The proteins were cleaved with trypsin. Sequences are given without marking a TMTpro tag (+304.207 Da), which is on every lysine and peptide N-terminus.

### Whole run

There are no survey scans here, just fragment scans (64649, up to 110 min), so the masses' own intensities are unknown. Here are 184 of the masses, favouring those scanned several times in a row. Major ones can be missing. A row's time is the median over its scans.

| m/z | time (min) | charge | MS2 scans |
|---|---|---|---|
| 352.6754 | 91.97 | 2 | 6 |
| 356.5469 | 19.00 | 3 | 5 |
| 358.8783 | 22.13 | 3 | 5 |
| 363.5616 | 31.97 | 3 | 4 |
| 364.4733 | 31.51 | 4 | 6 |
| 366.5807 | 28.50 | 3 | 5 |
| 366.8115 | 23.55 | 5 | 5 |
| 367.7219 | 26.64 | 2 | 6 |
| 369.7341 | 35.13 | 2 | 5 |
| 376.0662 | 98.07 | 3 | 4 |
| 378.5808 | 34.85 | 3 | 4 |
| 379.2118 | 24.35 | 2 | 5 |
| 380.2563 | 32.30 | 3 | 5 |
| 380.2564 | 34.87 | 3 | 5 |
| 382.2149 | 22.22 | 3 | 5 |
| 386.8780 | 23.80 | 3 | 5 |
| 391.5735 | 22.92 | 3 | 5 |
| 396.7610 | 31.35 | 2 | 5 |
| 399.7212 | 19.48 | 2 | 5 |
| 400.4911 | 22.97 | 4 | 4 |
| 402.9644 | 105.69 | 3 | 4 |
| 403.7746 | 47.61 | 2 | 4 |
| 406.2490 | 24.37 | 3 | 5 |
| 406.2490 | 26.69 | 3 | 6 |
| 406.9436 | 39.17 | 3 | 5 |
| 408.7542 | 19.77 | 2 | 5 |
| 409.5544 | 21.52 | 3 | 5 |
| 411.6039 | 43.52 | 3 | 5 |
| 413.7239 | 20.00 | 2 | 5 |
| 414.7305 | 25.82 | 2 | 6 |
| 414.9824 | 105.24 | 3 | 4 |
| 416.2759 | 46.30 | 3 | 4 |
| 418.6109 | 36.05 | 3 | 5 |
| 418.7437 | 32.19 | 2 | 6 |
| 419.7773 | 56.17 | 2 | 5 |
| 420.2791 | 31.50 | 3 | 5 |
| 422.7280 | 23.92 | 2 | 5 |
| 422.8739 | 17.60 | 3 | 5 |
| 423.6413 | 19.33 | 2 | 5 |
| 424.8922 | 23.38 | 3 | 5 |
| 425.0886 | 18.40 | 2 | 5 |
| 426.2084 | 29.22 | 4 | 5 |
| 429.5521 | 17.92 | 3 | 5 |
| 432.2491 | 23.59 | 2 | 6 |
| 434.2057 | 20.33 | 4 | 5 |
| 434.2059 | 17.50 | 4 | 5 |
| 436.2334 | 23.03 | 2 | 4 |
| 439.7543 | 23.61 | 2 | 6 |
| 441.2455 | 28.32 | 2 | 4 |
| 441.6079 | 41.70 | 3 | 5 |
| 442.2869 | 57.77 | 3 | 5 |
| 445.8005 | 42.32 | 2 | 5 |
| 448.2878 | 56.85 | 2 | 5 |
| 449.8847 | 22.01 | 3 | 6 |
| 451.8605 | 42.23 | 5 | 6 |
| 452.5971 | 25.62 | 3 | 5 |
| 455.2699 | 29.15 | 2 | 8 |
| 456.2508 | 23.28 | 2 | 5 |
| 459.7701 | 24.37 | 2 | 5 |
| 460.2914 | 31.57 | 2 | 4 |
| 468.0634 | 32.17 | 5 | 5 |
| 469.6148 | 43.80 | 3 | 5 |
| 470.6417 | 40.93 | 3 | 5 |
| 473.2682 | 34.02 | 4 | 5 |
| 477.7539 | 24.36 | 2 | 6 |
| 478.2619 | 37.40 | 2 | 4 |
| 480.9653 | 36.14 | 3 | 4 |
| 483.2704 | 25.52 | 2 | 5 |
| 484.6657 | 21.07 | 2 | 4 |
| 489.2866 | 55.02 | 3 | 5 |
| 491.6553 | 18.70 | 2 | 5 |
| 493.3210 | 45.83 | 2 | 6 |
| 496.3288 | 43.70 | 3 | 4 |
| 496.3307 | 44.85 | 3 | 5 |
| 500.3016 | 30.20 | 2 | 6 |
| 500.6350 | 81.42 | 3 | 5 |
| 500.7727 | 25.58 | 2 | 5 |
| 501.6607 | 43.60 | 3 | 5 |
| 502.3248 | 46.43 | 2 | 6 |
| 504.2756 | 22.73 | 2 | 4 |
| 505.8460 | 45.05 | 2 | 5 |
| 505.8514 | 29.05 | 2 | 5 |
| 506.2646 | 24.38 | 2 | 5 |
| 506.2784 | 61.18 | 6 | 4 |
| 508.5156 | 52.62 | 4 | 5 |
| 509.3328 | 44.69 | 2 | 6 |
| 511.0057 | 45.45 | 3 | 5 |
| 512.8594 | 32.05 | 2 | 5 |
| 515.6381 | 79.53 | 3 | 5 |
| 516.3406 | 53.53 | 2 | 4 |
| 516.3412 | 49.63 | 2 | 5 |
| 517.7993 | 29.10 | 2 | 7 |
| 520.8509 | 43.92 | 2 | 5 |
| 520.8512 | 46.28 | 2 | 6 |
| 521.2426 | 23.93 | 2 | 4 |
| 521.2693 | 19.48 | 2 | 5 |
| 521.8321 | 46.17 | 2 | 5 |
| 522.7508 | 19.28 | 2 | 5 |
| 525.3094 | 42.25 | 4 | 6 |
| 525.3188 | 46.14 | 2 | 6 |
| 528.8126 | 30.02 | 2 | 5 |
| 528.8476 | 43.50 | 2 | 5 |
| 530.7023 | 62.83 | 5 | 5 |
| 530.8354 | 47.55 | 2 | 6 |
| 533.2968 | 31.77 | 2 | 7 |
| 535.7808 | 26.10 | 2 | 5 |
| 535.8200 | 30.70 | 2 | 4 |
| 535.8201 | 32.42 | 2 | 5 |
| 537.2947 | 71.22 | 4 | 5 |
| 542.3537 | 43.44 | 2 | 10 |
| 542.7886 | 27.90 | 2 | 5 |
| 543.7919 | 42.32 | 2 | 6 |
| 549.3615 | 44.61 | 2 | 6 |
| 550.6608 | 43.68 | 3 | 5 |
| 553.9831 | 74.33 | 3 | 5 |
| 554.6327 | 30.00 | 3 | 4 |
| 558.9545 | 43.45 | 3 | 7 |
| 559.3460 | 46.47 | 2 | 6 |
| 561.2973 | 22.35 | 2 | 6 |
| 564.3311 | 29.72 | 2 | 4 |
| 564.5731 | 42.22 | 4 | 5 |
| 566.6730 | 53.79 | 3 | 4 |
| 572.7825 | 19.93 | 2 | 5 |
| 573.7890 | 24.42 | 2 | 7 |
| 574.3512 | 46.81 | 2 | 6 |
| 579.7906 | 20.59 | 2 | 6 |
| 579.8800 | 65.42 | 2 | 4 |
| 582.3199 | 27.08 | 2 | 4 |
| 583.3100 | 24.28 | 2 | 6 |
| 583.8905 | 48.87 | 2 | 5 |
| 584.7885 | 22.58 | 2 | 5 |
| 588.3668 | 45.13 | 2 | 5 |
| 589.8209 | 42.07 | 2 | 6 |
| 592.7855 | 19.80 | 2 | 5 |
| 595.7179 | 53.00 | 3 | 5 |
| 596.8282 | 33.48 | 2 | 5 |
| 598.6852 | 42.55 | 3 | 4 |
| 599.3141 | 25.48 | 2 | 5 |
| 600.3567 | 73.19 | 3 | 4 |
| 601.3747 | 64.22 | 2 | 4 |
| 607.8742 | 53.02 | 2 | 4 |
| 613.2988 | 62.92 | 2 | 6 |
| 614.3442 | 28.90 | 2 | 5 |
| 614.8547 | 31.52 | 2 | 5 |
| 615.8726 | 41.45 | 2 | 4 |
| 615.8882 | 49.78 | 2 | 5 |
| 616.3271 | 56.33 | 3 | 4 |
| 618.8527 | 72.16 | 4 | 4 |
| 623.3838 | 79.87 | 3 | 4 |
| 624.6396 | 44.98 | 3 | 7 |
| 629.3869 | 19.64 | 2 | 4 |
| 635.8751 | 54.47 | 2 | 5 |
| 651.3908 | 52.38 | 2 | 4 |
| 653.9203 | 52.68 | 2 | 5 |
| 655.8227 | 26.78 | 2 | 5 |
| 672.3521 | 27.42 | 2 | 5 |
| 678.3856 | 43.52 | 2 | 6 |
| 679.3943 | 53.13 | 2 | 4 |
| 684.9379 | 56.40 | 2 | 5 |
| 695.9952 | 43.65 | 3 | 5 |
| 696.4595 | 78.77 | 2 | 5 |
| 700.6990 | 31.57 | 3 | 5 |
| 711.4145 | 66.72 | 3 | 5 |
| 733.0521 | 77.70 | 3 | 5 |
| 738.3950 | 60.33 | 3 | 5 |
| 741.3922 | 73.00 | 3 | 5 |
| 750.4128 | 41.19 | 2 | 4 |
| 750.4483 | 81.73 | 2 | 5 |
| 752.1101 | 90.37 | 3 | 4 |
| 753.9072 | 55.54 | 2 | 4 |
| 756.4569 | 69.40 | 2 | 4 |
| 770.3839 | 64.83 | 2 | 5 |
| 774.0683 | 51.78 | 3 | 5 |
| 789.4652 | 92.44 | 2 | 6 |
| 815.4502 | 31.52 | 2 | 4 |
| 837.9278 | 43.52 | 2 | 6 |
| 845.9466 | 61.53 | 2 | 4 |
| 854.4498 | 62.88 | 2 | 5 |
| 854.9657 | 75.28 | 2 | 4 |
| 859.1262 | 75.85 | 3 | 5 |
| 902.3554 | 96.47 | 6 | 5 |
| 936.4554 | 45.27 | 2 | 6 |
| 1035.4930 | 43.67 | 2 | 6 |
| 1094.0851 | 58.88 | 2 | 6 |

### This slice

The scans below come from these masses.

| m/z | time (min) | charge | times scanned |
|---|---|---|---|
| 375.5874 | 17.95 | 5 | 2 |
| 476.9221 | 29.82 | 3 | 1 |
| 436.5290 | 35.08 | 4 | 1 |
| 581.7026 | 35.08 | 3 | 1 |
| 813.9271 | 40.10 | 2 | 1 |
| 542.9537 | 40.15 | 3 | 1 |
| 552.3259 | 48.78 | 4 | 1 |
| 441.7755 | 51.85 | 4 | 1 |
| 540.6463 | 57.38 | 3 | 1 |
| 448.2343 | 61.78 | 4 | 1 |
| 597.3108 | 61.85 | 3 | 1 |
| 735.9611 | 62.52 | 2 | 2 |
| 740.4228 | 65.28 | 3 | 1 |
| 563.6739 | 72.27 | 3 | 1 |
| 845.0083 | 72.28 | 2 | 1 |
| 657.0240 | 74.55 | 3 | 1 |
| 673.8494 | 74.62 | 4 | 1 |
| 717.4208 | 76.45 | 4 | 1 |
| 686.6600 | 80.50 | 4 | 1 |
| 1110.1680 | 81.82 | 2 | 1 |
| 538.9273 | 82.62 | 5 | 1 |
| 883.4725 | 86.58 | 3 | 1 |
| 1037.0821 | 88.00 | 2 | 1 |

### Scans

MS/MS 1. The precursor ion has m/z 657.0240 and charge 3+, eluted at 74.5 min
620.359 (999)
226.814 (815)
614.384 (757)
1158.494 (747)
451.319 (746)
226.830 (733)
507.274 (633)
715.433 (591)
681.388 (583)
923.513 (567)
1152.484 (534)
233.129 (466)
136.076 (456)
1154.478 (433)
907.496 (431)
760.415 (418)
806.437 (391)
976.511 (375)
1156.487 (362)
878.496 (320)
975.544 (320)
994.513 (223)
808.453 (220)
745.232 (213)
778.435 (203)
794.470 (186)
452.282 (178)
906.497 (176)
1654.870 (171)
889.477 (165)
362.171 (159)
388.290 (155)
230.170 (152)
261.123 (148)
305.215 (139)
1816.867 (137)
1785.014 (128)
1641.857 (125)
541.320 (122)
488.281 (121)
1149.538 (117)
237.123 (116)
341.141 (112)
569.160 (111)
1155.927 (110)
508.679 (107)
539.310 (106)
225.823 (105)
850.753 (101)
Sequences that fit:
1. SDLWTSPYTYK	99%
Ions assigned: b3 at 620.359, y2 at 614.384, y1 at 451.319, b2 at 507.274, y3 at 715.433, internal-PY-28 at 233.129, Imm-Y at 136.076, b5 at 907.496, b4 at 806.437, b6-18 at 976.511, y4 at 878.496, y5 at 975.544, b6 at 994.513, b5-18 at 889.477, internal-PYT at 362.171, internal-PY at 261.123, whole tag at 305.215, y5(2+) at 488.281

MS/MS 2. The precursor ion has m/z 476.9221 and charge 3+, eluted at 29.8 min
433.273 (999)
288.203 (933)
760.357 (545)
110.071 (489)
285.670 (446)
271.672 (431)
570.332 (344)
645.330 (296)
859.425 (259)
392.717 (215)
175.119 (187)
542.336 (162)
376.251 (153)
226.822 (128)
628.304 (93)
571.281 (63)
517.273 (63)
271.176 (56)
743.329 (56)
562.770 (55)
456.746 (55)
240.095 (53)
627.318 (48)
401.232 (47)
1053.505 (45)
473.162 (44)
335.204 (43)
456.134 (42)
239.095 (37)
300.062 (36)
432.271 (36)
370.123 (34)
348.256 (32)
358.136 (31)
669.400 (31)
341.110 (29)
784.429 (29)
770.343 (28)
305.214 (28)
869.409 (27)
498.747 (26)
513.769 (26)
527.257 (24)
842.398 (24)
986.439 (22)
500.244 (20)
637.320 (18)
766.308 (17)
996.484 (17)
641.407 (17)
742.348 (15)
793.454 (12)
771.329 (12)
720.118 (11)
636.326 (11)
Sequences that fit:
1. AGHVDQNDIR	99%
Ions assigned: b2 at 433.273, y2 at 288.203, y6 at 760.357, Imm-H at 110.071, b3(2+) at 285.670, b3 at 570.332, y5 at 645.330, y7 at 859.425, b5(2+) at 392.717, y1 at 175.119, a3 at 542.336, b1 at 376.251, y5-17 at 628.304, b8(2+) at 571.281, y4 at 517.273, y2-17 at 271.176, y6-17 at 743.329, b8-17(2+) at 562.770, b6(2+) at 456.746, y5-18 at 627.318, y9 at 1053.505, internal-DQND at 473.162, b4(2+) at 335.204, a1 at 348.256, internal-DQN at 358.136, b4 at 669.400, b5 at 784.429, whole tag at 305.214, y8(2+) at 498.747, b7(2+) at 513.769, y9(2+) at 527.257, y7-17 at 842.398, y4-17 at 500.244, y8 at 996.484, a4 at 641.407, y6-18 at 742.348

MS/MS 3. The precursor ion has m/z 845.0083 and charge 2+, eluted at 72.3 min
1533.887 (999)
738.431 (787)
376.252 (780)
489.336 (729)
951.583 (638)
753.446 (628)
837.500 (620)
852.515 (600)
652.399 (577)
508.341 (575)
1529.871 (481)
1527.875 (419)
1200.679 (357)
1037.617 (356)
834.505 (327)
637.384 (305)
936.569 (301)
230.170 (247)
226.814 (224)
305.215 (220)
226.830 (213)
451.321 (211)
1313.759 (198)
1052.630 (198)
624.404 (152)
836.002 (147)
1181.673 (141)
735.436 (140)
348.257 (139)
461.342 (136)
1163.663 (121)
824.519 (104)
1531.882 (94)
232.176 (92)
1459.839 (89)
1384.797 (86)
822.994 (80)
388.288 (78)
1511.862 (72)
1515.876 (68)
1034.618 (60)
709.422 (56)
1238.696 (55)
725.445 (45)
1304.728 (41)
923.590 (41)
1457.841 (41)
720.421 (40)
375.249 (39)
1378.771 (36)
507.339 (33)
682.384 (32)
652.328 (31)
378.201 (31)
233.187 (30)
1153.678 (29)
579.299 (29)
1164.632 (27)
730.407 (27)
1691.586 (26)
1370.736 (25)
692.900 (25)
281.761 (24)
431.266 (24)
Sequences that fit:
1. ALYTVVTEGK	99%
Ions assigned: y4 at 738.431, b1 at 376.252, b2 at 489.336, b6 at 951.583, b4 at 753.446, y5 at 837.500, b5 at 852.515, b3 at 652.399, y2 at 508.341, y8 at 1200.679, y7 at 1037.617, b5-18 at 834.505, y3 at 637.384, y6 at 936.569, whole tag at 305.215, y1 at 451.321, y9 at 1313.759, b7 at 1052.630, a3 at 624.404, precursor-18(2+) at 836.002, b8 at 1181.673, b4-18 at 735.436, a1 at 348.257, a2 at 461.342, b8-18 at 1163.663, a5 at 824.519, b7-18 at 1034.618, b9 at 1238.696, a6 at 923.590, y4-18 at 720.421, internal-LYT at 378.201, a8 at 1153.678

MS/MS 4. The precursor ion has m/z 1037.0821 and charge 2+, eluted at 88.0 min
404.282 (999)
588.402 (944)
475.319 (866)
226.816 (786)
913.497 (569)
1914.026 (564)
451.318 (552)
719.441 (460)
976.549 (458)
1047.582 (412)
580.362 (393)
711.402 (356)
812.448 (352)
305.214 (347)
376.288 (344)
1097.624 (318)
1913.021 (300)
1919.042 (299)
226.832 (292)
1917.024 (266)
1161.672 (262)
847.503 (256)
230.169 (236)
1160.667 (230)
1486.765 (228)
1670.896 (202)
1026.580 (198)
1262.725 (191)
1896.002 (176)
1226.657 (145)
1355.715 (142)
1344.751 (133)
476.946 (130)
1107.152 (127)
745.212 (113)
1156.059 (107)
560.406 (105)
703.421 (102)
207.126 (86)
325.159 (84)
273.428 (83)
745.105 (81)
Sequences that fit:
1. VAIMQEALTTMEK	99%
Ions assigned: b1 at 404.282, b3 at 588.402, b2 at 475.319, y5 at 913.497, y1 at 451.318, b4 at 719.441, b6 at 976.549, b7 at 1047.582, y2 at 580.362, y3 at 711.402, y4 at 812.448, whole tag at 305.214, a1 at 376.288, y7 at 1097.624, b8 M+1 at 1161.672, b5 at 847.503, b8 at 1160.667, y6 at 1026.580, y8 at 1226.657, b10-18 at 1344.751, a3 at 560.406

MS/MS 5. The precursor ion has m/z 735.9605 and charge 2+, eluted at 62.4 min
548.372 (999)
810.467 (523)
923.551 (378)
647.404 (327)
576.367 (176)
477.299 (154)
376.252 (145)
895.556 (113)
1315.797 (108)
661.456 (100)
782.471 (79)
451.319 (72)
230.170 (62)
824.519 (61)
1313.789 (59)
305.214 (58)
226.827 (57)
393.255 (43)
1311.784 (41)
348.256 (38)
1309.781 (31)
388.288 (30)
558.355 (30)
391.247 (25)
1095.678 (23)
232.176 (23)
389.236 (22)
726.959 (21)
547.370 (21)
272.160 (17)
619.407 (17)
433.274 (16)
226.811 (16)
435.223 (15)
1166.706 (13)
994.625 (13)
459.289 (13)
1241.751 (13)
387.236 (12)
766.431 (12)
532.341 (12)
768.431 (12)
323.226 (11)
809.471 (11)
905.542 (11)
Sequences that fit:
1. ATVAYIPK	99%
Ions assigned: y2 at 548.372, b5 at 810.467, b6 at 923.551, b4 at 647.404, b3 at 576.367, b2 at 477.299, b1 at 376.252, y5 at 895.556, y3 at 661.456, a5 at 782.471, y1 at 451.319, y4 at 824.519, whole tag at 305.214, a1 at 348.256, b3-18 at 558.355, y7 at 1095.678, precursor-18(2+) at 726.959, internal-TVA at 272.160, a4 at 619.407, internal-TVAY at 435.223, y6 at 994.625, b2-18 at 459.289, b6-18 at 905.542

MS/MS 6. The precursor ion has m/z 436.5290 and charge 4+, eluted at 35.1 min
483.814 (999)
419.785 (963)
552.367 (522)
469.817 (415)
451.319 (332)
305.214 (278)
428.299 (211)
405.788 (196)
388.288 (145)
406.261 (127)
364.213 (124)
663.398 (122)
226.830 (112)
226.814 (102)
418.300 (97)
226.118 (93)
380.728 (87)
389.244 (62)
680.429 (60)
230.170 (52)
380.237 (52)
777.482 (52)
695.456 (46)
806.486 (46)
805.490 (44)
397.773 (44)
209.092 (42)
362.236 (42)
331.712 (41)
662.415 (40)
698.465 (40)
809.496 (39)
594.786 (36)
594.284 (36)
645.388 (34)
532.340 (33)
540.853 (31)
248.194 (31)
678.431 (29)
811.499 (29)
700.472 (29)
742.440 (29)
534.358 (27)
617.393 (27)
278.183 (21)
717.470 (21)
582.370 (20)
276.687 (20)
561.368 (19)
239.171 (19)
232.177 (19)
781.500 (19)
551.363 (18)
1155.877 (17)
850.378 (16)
Sequences that fit:
1. TKQPQTK	99%
Ions assigned: b3(2+) at 483.814, b2(2+) at 419.785, y2 at 552.367, y1 at 451.319, whole tag at 305.214, b1 at 406.261, y3-17 at 663.398, internal-QP at 226.118, y4-17(2+) at 380.728, y4(2+) at 389.244, y3 at 680.429, y4-18(2+) at 380.237, y4 at 777.482, y3-18(2+) at 331.712, y3-18 at 662.415, b4(2+) at 532.340, y2-18 at 534.358, y2(2+) at 276.687, internal-KQ at 561.368

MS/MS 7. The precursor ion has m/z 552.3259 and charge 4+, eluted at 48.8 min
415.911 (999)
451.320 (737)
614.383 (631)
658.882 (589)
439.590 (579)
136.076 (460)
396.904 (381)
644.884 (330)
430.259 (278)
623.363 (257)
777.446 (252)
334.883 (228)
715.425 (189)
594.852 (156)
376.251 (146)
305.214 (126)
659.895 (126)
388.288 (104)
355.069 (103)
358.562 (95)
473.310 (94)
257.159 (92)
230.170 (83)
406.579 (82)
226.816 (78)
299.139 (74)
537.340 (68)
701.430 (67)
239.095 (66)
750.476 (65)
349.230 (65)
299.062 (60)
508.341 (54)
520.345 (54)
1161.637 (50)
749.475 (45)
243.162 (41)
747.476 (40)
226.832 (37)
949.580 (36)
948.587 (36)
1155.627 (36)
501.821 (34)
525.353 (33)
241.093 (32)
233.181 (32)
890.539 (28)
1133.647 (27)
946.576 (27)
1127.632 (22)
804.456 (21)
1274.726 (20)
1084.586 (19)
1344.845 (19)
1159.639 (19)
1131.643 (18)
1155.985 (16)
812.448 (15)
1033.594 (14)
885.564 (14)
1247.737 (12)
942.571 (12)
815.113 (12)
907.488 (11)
Sequences that fit:
1. AHKGADGALYYK	99%
Ions assigned: b7(3+) at 415.911, y1 at 451.320, y2 at 614.383, b8(2+) at 658.882, b8(3+) at 439.590, Imm-Y at 136.076, b6(3+) at 396.904, b7(2+) at 623.363, y3 at 777.446, b4(3+) at 334.883, b9(2+) at 715.425, b6(2+) at 594.852, b1 at 376.251, whole tag at 305.214, b5(3+) at 358.562, b3(2+) at 473.310, b2(2+) at 257.159, b5(2+) at 537.340, b4(2+) at 501.821

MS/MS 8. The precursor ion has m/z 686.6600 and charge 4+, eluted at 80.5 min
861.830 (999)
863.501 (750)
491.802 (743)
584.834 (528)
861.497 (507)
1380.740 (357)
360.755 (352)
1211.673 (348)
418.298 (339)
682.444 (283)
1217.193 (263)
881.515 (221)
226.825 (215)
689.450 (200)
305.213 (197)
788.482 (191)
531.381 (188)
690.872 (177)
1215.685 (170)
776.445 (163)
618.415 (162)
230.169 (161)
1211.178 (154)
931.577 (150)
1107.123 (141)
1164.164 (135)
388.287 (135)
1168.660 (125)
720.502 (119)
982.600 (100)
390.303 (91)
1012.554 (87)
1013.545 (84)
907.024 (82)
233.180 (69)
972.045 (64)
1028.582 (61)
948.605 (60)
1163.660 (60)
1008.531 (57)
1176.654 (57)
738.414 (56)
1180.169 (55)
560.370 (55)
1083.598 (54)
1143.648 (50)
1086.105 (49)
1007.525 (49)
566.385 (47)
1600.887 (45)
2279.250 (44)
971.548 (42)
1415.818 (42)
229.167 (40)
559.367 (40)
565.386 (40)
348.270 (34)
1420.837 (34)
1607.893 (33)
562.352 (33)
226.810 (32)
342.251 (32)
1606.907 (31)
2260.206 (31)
Sequences that fit:
1. LISALEKPDADFDKLR	99%
Ions assigned: y5(2+) at 491.802, y7(2+) at 584.834, y9 at 1380.740, y3(2+) at 360.755, b1 at 418.298, b7(2+) at 682.444, b11(2+) at 881.515, b4 at 689.450, whole tag at 305.213, b9(2+) at 788.482, b2 at 531.381, y9(2+) at 690.872, b3 at 618.415, b6 at 931.577, y14(2+) at 1107.123, y15(2+) M+1 at 1164.164, y7 at 1168.660, y3 at 720.502, y5 at 982.600, a1 at 390.303, b13(2+) at 1012.554, y10(2+) at 907.024, y11(2+) M+1 at 972.045, y15(2+) at 1163.660, y14(3+) at 738.414, y11(2+) at 971.548, internal-EK at 562.352

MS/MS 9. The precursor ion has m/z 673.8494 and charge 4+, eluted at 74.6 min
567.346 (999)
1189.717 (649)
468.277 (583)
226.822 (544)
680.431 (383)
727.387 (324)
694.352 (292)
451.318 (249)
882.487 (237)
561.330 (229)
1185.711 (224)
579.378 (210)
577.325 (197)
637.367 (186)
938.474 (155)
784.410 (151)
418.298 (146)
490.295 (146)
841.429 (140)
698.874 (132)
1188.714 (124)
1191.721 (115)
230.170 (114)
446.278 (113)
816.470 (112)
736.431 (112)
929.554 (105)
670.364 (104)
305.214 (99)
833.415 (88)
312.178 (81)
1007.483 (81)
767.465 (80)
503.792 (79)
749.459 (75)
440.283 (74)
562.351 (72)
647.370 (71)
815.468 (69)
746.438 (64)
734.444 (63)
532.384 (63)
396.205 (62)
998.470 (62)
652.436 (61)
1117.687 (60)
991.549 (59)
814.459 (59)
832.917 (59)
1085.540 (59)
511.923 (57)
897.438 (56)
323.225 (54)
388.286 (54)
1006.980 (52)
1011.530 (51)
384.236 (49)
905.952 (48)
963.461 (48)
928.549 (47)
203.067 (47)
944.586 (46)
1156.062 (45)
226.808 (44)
Sequences that fit:
1. YVLSDENNGGWFDKFHR	99%
Ions assigned: b2 at 567.346, b1 at 468.277, b3 at 680.431, y9(2+) at 727.387, b5 at 882.487, y6(2+) at 577.325, y10(2+) at 784.410, y11(2+) at 841.429, y8(2+) at 698.874, y4(2+) at 446.278, y7(2+) at 670.364, whole tag at 305.214, y11-17(2+) M+1 at 833.415, y2 at 312.178, y14(2+) M+1 at 1007.483, b4 at 767.465, y5(2+) at 503.792, b4-18 at 749.459, a1 at 440.283, y14-17(2+) at 998.470, a3 at 652.436, y11-17(2+) at 832.917, y12-17(2+) at 897.438, y14(2+) at 1006.980, b6 at 1011.530, y12(2+) at 905.952, y13(2+) at 963.461, internal-SD at 203.067

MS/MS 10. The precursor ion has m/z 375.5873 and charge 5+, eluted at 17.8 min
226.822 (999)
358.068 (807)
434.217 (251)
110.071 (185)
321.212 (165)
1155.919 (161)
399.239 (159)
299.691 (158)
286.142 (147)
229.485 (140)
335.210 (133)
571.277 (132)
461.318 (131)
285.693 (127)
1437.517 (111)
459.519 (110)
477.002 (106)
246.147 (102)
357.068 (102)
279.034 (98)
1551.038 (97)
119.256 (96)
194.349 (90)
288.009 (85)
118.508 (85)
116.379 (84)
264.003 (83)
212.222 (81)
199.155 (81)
Sequences that fit:
1. RHAQEEM[Oxidation]THMQR	99%
Ions assigned: y3 at 434.217, Imm-H at 110.071, b4(2+) at 399.239, b2(2+) at 299.691, y4(2+) at 286.142, b3(2+) at 335.210, y4 at 571.277, b1 at 461.318

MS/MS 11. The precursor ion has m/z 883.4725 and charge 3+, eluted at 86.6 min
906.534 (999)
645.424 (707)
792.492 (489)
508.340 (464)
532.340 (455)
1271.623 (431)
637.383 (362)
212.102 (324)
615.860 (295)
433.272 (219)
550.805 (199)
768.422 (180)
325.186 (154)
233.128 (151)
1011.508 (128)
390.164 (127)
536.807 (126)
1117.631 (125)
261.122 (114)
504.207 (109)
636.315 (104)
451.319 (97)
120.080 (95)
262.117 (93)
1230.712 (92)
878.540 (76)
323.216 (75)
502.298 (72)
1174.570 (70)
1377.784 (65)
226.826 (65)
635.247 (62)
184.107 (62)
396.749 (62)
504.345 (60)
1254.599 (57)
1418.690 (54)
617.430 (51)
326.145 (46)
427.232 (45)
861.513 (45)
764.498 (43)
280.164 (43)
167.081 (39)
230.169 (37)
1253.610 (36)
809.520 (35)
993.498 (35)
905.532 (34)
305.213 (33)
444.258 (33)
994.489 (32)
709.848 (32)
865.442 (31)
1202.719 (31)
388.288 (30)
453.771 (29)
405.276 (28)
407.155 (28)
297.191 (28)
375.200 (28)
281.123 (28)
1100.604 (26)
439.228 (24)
Sequences that fit:
1. QVIFNPNLFPYENMEGK	99%
Ions assigned: b5 at 906.534, b3 at 645.424, b4 at 792.492, y2 at 508.340, b2 at 532.340, y8 at 1271.623, y3 at 637.383, internal-NP at 212.102, b1 at 433.272, y4 at 768.422, internal-PNL at 325.186, internal-PY-28 at 233.128, y6 at 1011.508, internal-PYE at 390.164, b7 at 1117.631, internal-PY at 261.122, internal-PYEN at 504.207, y8(2+) at 636.315, y1 at 451.319, Imm-F at 120.080, internal-FN at 262.117, b8 at 1230.712, a5 at 878.540, y7 at 1174.570, b9 at 1377.784, internal-PYENM at 635.247, internal-NP-28 at 184.107, a2 at 504.345, y8-17 at 1254.599, y9 at 1418.690, a3 at 617.430, internal-NPN at 326.145, a4 at 764.498, y8-18 at 1253.610, y6-18 at 993.498, whole tag at 305.213, y6-17 at 994.489, y9(2+) at 709.848, y5-17 at 865.442, a8 at 1202.719, a1 at 405.276, internal-YEN at 407.155, internal-IFN at 375.200, b7-17 at 1100.604, internal-NPNL at 439.228

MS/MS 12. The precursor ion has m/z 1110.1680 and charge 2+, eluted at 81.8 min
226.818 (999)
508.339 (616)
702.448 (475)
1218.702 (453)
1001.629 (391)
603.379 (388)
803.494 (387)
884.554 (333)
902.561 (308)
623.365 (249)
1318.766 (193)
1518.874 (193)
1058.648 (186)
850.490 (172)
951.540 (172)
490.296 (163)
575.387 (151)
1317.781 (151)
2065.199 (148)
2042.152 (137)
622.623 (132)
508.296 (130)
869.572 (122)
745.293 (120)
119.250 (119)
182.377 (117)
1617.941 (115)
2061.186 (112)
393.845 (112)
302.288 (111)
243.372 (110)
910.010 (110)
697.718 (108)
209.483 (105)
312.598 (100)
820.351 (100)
Sequences that fit:
1. GQLVTVVGPITGAVDGK	99%
Ions assigned: y2 at 508.339, b4 at 702.448, y10 at 1218.702, b7 at 1001.629, b3 at 603.379, b5 at 803.494, b6-18 at 884.554, b6 at 902.561, y3 at 623.365, b8 at 1058.648, y6 at 850.490, y7 at 951.540, b2 at 490.296, a3 at 575.387, y11 at 1317.781

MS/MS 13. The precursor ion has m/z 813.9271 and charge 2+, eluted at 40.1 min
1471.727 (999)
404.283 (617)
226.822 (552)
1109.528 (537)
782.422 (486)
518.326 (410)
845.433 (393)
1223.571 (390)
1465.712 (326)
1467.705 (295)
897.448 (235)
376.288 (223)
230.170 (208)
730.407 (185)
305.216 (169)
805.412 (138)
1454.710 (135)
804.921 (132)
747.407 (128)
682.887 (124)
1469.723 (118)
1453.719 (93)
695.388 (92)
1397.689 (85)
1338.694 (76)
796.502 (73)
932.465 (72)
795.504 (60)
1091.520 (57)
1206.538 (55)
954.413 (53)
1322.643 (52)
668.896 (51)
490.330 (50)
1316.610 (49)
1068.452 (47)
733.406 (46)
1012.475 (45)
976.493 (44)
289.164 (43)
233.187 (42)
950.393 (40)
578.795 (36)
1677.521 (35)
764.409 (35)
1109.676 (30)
Sequences that fit:
1. VNPDDSKED	99%
Ions assigned: b1 at 404.283, y7 at 1109.528, y4 at 782.422, b2 at 518.326, b5 at 845.433, y8 at 1223.571, y5 at 897.448, a1 at 376.288, b4 at 730.407, whole tag at 305.216, precursor-17(2+) at 805.412, precursor-18(2+) at 804.921, b8(2+) at 747.407, b7(2+) at 682.887, y3 at 695.388, b6 at 932.465, y7-18 at 1091.520, y8-17 at 1206.538, a2 at 490.330, y6 at 1012.475, internal-PDDSKE at 976.493, y4-18 at 764.409

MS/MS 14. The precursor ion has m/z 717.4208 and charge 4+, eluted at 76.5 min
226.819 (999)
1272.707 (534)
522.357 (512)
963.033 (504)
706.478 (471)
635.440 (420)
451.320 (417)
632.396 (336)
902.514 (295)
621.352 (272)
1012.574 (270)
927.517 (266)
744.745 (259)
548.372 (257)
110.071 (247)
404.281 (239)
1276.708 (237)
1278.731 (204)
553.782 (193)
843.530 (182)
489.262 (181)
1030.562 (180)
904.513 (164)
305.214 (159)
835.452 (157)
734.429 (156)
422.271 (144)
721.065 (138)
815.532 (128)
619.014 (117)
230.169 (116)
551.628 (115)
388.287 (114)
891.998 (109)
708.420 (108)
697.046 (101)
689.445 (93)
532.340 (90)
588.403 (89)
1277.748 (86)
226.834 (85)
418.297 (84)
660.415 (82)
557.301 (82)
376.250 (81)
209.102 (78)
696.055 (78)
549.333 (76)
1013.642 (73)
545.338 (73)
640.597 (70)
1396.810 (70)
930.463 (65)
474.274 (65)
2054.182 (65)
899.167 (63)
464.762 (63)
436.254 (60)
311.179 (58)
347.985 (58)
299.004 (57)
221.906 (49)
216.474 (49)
Sequences that fit:
1. STQINEEMKLAAVHALAK	99%
Ions assigned: y2 at 522.357, b12(2+) at 963.033, y4 at 706.478, y3 at 635.440, y1 at 451.320, b3 at 621.352, b13(2+) at 1012.574, b11(2+) at 927.517, b15(3+) at 744.745, Imm-H at 110.071, y5 at 843.530, whole tag at 305.214, b9(2+) at 835.452, b4 at 734.429, y5(2+) at 422.271, b14(3+) at 721.065, y10(2+) at 815.532, b10(2+) at 891.998, y4-17 at 689.445, internal-HA at 209.102, y7 at 1013.642

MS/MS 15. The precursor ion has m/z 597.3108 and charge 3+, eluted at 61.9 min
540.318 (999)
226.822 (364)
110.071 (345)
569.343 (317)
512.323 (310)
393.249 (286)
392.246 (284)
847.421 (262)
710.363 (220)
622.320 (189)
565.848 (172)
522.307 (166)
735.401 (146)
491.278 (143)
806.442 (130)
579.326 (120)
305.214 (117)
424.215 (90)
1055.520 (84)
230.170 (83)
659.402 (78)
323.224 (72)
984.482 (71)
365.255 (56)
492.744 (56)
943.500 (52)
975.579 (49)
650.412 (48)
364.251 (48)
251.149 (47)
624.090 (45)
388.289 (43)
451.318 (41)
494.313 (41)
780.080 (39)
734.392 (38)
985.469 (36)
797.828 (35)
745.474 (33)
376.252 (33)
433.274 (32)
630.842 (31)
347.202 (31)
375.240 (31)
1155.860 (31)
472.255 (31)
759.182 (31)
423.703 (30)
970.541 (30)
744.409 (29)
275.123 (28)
Sequences that fit:
1. ADMLAHHLMQYR	98%
Ions assigned: Imm-H at 110.071, y6 at 847.421, y5 at 710.363, b3 at 622.320, b4 at 735.401, b2 at 491.278, b5 at 806.442, whole tag at 305.214, y6(2+) at 424.215, y8 at 1055.520, y7 at 984.482, y7(2+) at 492.744, b6 at 943.500, b1 at 376.252, b6(2+) at 472.255

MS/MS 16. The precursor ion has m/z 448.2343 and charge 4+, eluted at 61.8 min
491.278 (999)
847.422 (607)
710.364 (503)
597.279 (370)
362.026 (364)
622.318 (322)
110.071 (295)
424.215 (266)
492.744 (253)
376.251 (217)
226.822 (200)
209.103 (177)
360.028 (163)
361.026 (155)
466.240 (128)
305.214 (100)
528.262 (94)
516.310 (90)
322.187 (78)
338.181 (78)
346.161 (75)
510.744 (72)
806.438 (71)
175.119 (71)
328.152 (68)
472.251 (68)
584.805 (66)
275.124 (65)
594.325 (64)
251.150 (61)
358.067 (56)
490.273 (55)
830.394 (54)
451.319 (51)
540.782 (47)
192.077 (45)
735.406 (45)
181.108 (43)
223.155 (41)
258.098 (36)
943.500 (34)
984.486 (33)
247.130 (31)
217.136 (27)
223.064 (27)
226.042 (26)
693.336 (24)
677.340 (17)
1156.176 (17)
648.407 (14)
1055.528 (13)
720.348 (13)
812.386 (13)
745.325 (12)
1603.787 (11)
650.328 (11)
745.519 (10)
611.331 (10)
Same neutral mass as scan 15, in a different charge state and at about the same time. Shared peaks include scan 15's b5, b6, b6(2+), y5, y6, y6(2+), y7 and y7(2+).
Sequences that fit:
1. ADMLAHHLMQYR	99%
Ions assigned: b2 at 491.278, y6 at 847.422, y5 at 710.364, y4 at 597.279, b3 at 622.318, Imm-H at 110.071, y6(2+) at 424.215, y7(2+) at 492.744, b1 at 376.251, internal-AH at 209.103, y3 at 466.240, whole tag at 305.214, y8(2+) at 528.262, internal-LAH at 322.187, y2 at 338.181, internal-AHH at 346.161, b5 at 806.438, y1 at 175.119, b6(2+) at 472.251, y9(2+) at 584.805, internal-HH at 275.124, a3 at 594.325, internal-HL at 251.150, y6-17 at 830.394, b7(2+) at 540.782, b4 at 735.406, internal-AH-28 at 181.108, internal-HL-28 at 223.155, b6 at 943.500, y7 at 984.486, internal-HH-28 at 247.130, y5-17 at 693.336, y10(2+) at 650.328

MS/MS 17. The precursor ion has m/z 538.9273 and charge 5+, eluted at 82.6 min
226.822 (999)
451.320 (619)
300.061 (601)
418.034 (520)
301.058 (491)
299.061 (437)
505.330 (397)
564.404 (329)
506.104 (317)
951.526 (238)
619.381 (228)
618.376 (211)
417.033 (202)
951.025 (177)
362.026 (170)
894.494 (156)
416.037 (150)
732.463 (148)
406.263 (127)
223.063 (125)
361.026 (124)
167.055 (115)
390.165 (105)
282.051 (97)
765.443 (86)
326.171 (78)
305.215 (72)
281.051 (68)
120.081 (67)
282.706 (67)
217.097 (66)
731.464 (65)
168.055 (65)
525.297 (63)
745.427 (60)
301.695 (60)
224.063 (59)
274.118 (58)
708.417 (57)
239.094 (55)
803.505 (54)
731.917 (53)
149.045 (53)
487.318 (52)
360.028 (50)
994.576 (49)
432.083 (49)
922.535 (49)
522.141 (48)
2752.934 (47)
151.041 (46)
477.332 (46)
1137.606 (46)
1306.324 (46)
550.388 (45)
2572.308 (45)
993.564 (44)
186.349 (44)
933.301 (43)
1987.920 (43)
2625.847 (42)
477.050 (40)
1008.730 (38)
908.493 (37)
Sequences that fit:
1. TVPYEVAEIRPQVGGIIIK	99%
Ions assigned: y1 at 451.320, b2 at 505.330, y2 at 564.404, b15(2+) M+1 at 951.526, b15(2+) at 951.025, b5 at 894.494, b1 at 406.263, internal-PYE at 390.165, b4 at 765.443, whole tag at 305.215, y2(2+) at 282.706, b10(2+) at 731.917, b2-18 at 487.318, b6 M+1 at 994.576, a2 at 477.332, b6 at 993.564

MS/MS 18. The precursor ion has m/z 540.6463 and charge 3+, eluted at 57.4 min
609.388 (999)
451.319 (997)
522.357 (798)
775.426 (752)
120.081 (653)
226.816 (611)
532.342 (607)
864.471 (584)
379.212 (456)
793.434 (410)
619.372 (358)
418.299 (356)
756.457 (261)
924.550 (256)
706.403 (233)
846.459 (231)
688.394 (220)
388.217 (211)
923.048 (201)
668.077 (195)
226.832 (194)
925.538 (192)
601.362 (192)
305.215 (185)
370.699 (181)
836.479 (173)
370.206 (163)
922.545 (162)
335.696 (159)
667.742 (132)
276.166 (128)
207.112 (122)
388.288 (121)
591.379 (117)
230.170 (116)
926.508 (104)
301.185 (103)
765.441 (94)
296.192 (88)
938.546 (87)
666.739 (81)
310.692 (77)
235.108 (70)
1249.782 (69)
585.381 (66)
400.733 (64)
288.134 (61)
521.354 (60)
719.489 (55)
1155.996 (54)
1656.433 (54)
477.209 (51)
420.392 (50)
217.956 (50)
Sequences that fit:
1. LNSSSAFSAK	99%
Ions assigned: y3 at 609.388, y1 at 451.319, y2 at 522.357, b5-18 at 775.426, Imm-F at 120.081, b2 at 532.342, b6 at 864.471, b5 at 793.434, b3 at 619.372, b1 at 418.299, y4 at 756.457, b4 at 706.403, b6-18 at 846.459, b4-18 at 688.394, b3-18 at 601.362, whole tag at 305.215, a6 at 836.479, internal-FS-28 at 207.112, a3 at 591.379, a5 at 765.441, y3-18(2+) at 296.192, internal-FS at 235.108

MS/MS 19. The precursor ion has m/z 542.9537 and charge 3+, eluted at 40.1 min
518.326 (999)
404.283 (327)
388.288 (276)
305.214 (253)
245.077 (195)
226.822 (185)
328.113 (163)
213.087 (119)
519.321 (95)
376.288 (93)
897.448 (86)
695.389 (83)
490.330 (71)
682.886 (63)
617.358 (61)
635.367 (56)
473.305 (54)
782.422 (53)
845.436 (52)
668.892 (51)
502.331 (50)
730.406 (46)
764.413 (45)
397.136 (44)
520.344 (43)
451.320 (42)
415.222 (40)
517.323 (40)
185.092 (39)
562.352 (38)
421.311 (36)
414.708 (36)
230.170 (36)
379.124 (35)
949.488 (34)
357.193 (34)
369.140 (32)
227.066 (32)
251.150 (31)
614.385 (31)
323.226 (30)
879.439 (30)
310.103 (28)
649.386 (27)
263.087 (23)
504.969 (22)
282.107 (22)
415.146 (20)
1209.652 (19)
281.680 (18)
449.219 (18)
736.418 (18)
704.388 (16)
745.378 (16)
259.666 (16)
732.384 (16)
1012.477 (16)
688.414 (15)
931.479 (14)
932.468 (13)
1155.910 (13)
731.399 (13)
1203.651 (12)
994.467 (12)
The same neutral mass as scan 13, at another charge and at about the same time. Recurring here: that scan's b4, b5, b6, b7(2+), y3, y4, y5 and y6.
Sequences that fit:
1. VNPDDSKED	99%
Ions assigned: b2 at 518.326, b1 at 404.283, whole tag at 305.214, y2-18 at 245.077, internal-PDD at 328.113, internal-PD at 213.087, a1 at 376.288, y5 at 897.448, y3 at 695.389, a2 at 490.330, b7(2+) at 682.886, internal-DSK-18 at 617.358, internal-DSK at 635.367, y4 at 782.422, b5 at 845.436, internal-SK-18 at 502.331, b4 at 730.406, y4-18 at 764.413, internal-SK at 520.344, internal-PD-28 at 185.092, internal-KE at 562.352, y5-18 at 879.439, internal-SKE at 649.386, y2 at 263.087, internal-PDDS at 415.146, y6 at 1012.477, b6 at 932.468, y6-18 at 994.467

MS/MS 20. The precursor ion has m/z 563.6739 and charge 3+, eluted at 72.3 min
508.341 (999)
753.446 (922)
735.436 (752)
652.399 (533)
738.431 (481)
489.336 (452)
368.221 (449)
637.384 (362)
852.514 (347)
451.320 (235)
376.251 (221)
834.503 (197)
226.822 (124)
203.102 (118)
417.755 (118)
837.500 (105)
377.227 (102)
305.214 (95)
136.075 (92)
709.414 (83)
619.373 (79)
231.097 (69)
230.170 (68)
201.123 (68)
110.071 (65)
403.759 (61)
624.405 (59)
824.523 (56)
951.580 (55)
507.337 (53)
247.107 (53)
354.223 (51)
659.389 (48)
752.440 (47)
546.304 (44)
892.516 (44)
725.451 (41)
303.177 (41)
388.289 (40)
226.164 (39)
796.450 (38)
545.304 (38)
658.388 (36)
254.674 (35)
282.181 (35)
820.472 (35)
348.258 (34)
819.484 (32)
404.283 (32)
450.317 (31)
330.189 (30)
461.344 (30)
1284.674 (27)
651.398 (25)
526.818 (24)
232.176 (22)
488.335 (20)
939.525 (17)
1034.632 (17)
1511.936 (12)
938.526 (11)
Same neutral mass as scan 3, in a different charge state and at about the same time. The peaks in common include scan 3's b4, b5, b6, y1, y2, y3, y4 and y5.
Sequences that fit:
1. ALYTVVTEGK	99%
Ions assigned: y2 at 508.341, b4 at 753.446, b4-18 at 735.436, b3 at 652.399, y4 at 738.431, b2 at 489.336, y3 at 637.384, b5 at 852.514, y1 at 451.320, b1 at 376.251, b5-18 at 834.503, internal-TE-28 at 203.102, y5 at 837.500, whole tag at 305.214, Imm-Y at 136.075, y3-18 at 619.373, internal-TE at 231.097, internal-TV at 201.123, a3 at 624.405, a5 at 824.523, b6 at 951.580, a4 at 725.451, y1(2+) at 226.164, y2(2+) at 254.674, y5-17 at 820.472, a1 at 348.258, y5-18 at 819.484, a2 at 461.344

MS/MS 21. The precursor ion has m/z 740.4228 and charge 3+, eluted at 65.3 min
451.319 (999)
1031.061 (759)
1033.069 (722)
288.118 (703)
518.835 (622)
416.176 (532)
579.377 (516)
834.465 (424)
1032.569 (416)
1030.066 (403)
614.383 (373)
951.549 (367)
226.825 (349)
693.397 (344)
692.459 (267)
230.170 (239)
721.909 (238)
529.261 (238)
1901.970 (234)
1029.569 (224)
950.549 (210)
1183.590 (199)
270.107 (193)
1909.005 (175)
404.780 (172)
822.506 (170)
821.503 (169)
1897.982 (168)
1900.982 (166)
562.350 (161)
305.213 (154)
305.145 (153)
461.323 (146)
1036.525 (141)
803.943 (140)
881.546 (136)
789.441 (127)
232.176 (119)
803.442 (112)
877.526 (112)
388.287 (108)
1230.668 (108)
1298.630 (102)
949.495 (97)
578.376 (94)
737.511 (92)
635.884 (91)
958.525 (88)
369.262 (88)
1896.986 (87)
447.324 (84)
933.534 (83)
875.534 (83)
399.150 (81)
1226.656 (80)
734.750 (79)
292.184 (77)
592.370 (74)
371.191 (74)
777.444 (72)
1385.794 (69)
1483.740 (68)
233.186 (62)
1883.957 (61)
Sequences that fit:
1. KAIDFSDGYYK	99%
Ions assigned: y1 at 451.319, b4(2+) at 518.835, y4 at 834.465, y2 at 614.383, b7(2+) at 693.397, b8(2+) at 721.909, y7 at 1183.590, b2(2+) at 404.780, whole tag at 305.213, b3(2+) at 461.323, y6 at 1036.525, b9(2+) M+1 at 803.943, b9(2+) at 803.442, y8 at 1298.630, y5 at 949.495, b1 at 737.511, b6(2+) at 635.884, b1(2+) at 369.262, precursor-17(3+) at 734.750, b5(2+) at 592.370, y3 at 777.444, b7 at 1385.794

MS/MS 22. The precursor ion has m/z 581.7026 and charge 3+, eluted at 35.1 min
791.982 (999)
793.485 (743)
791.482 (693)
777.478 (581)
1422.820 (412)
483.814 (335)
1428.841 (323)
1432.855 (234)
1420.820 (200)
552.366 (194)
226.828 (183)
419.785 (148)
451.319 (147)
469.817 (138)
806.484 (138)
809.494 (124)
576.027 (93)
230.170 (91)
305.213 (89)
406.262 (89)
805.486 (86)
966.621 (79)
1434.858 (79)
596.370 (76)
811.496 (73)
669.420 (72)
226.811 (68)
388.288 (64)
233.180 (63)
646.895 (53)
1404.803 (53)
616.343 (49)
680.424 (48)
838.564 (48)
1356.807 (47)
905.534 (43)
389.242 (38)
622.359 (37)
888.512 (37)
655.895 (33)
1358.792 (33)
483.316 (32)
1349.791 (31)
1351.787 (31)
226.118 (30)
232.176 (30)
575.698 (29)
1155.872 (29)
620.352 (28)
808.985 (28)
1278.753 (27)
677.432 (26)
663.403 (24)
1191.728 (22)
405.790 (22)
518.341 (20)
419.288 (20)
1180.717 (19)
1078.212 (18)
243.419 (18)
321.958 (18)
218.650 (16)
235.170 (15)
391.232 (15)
Same neutral mass as scan 6, at another charge and at about the same time. Shared peaks include that scan's b1, b2(2+), b3(2+), y1, y2, y3, y4 and y4(2+).
Sequences that fit:
1. TKQPQTK	99%
Ions assigned: y4 at 777.478, b3(2+) at 483.814, y2 at 552.366, b2(2+) at 419.785, y1 at 451.319, precursor-17(3+) at 576.027, whole tag at 305.213, b1 at 406.262, b3 at 966.621, b5(2+) at 596.370, y6(2+) at 669.420, b6(2+) at 646.895, y3 at 680.424, b2 at 838.564, y5 at 905.534, y4(2+) at 389.242, y5-17 at 888.512, precursor-18(3+) at 575.698, y3-17 at 663.403, b5 at 1191.728

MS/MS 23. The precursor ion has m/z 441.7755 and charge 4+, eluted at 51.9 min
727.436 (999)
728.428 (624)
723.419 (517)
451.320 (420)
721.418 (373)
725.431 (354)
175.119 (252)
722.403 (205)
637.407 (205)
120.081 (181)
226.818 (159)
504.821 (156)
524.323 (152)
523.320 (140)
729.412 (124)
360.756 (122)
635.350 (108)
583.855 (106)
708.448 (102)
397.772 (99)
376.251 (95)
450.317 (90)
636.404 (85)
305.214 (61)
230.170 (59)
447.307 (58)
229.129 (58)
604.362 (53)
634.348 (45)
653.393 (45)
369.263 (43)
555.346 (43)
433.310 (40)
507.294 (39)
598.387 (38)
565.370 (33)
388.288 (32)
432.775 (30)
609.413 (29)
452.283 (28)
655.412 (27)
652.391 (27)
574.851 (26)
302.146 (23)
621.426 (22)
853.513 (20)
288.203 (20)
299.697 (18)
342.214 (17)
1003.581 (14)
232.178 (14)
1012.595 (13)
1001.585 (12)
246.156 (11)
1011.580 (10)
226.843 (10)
Sequences that fit:
1. KGVDTGFK	99%
Ions assigned: y1 at 451.320, Imm-F at 120.081, b4(2+) at 504.821, b6(2+) at 583.855, b2(2+) at 397.772, whole tag at 305.214, b3(2+) at 447.307, b1(2+) at 369.263, b5(2+) at 555.346, y1-18 at 433.310, y2 at 598.387, y3 at 655.412, b6-18(2+) at 574.851, y2(2+) at 299.697

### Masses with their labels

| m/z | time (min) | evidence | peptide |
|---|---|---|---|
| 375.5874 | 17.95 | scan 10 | RHAQEEM[Oxidation]THMQR |
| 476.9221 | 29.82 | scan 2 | AGHVDQNDIR |
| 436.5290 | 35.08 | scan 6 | TKQPQTK |
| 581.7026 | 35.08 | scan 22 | TKQPQTK |
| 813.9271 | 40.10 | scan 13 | VNPDDSKED |
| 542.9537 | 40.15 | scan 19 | VNPDDSKED |
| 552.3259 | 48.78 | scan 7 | AHKGADGALYYK |
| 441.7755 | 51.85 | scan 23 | KGVDTGFK |
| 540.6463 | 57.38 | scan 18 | LNSSSAFSAK |
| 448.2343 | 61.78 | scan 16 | ADMLAHHLMQYR |
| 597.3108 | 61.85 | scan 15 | ADMLAHHLMQYR |
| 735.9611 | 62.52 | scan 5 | ATVAYIPK |
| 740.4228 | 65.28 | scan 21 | KAIDFSDGYYK |
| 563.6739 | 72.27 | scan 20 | ALYTVVTEGK |
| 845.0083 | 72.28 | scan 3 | ALYTVVTEGK |
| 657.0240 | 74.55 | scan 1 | SDLWTSPYTYK |
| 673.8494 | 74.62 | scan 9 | YVLSDENNGGWFDKFHR |
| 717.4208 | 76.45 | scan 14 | STQINEEMKLAAVHALAK |
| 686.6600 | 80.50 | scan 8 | LISALEKPDADFDKLR |
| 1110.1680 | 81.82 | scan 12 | GQLVTVVGPITGAVDGK |
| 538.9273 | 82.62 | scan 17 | TVPYEVAEIRPQVGGIIIK |
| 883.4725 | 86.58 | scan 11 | QVIFNPNLFPYENMEGK |
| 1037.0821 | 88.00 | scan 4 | VAIMQEALTTMEK |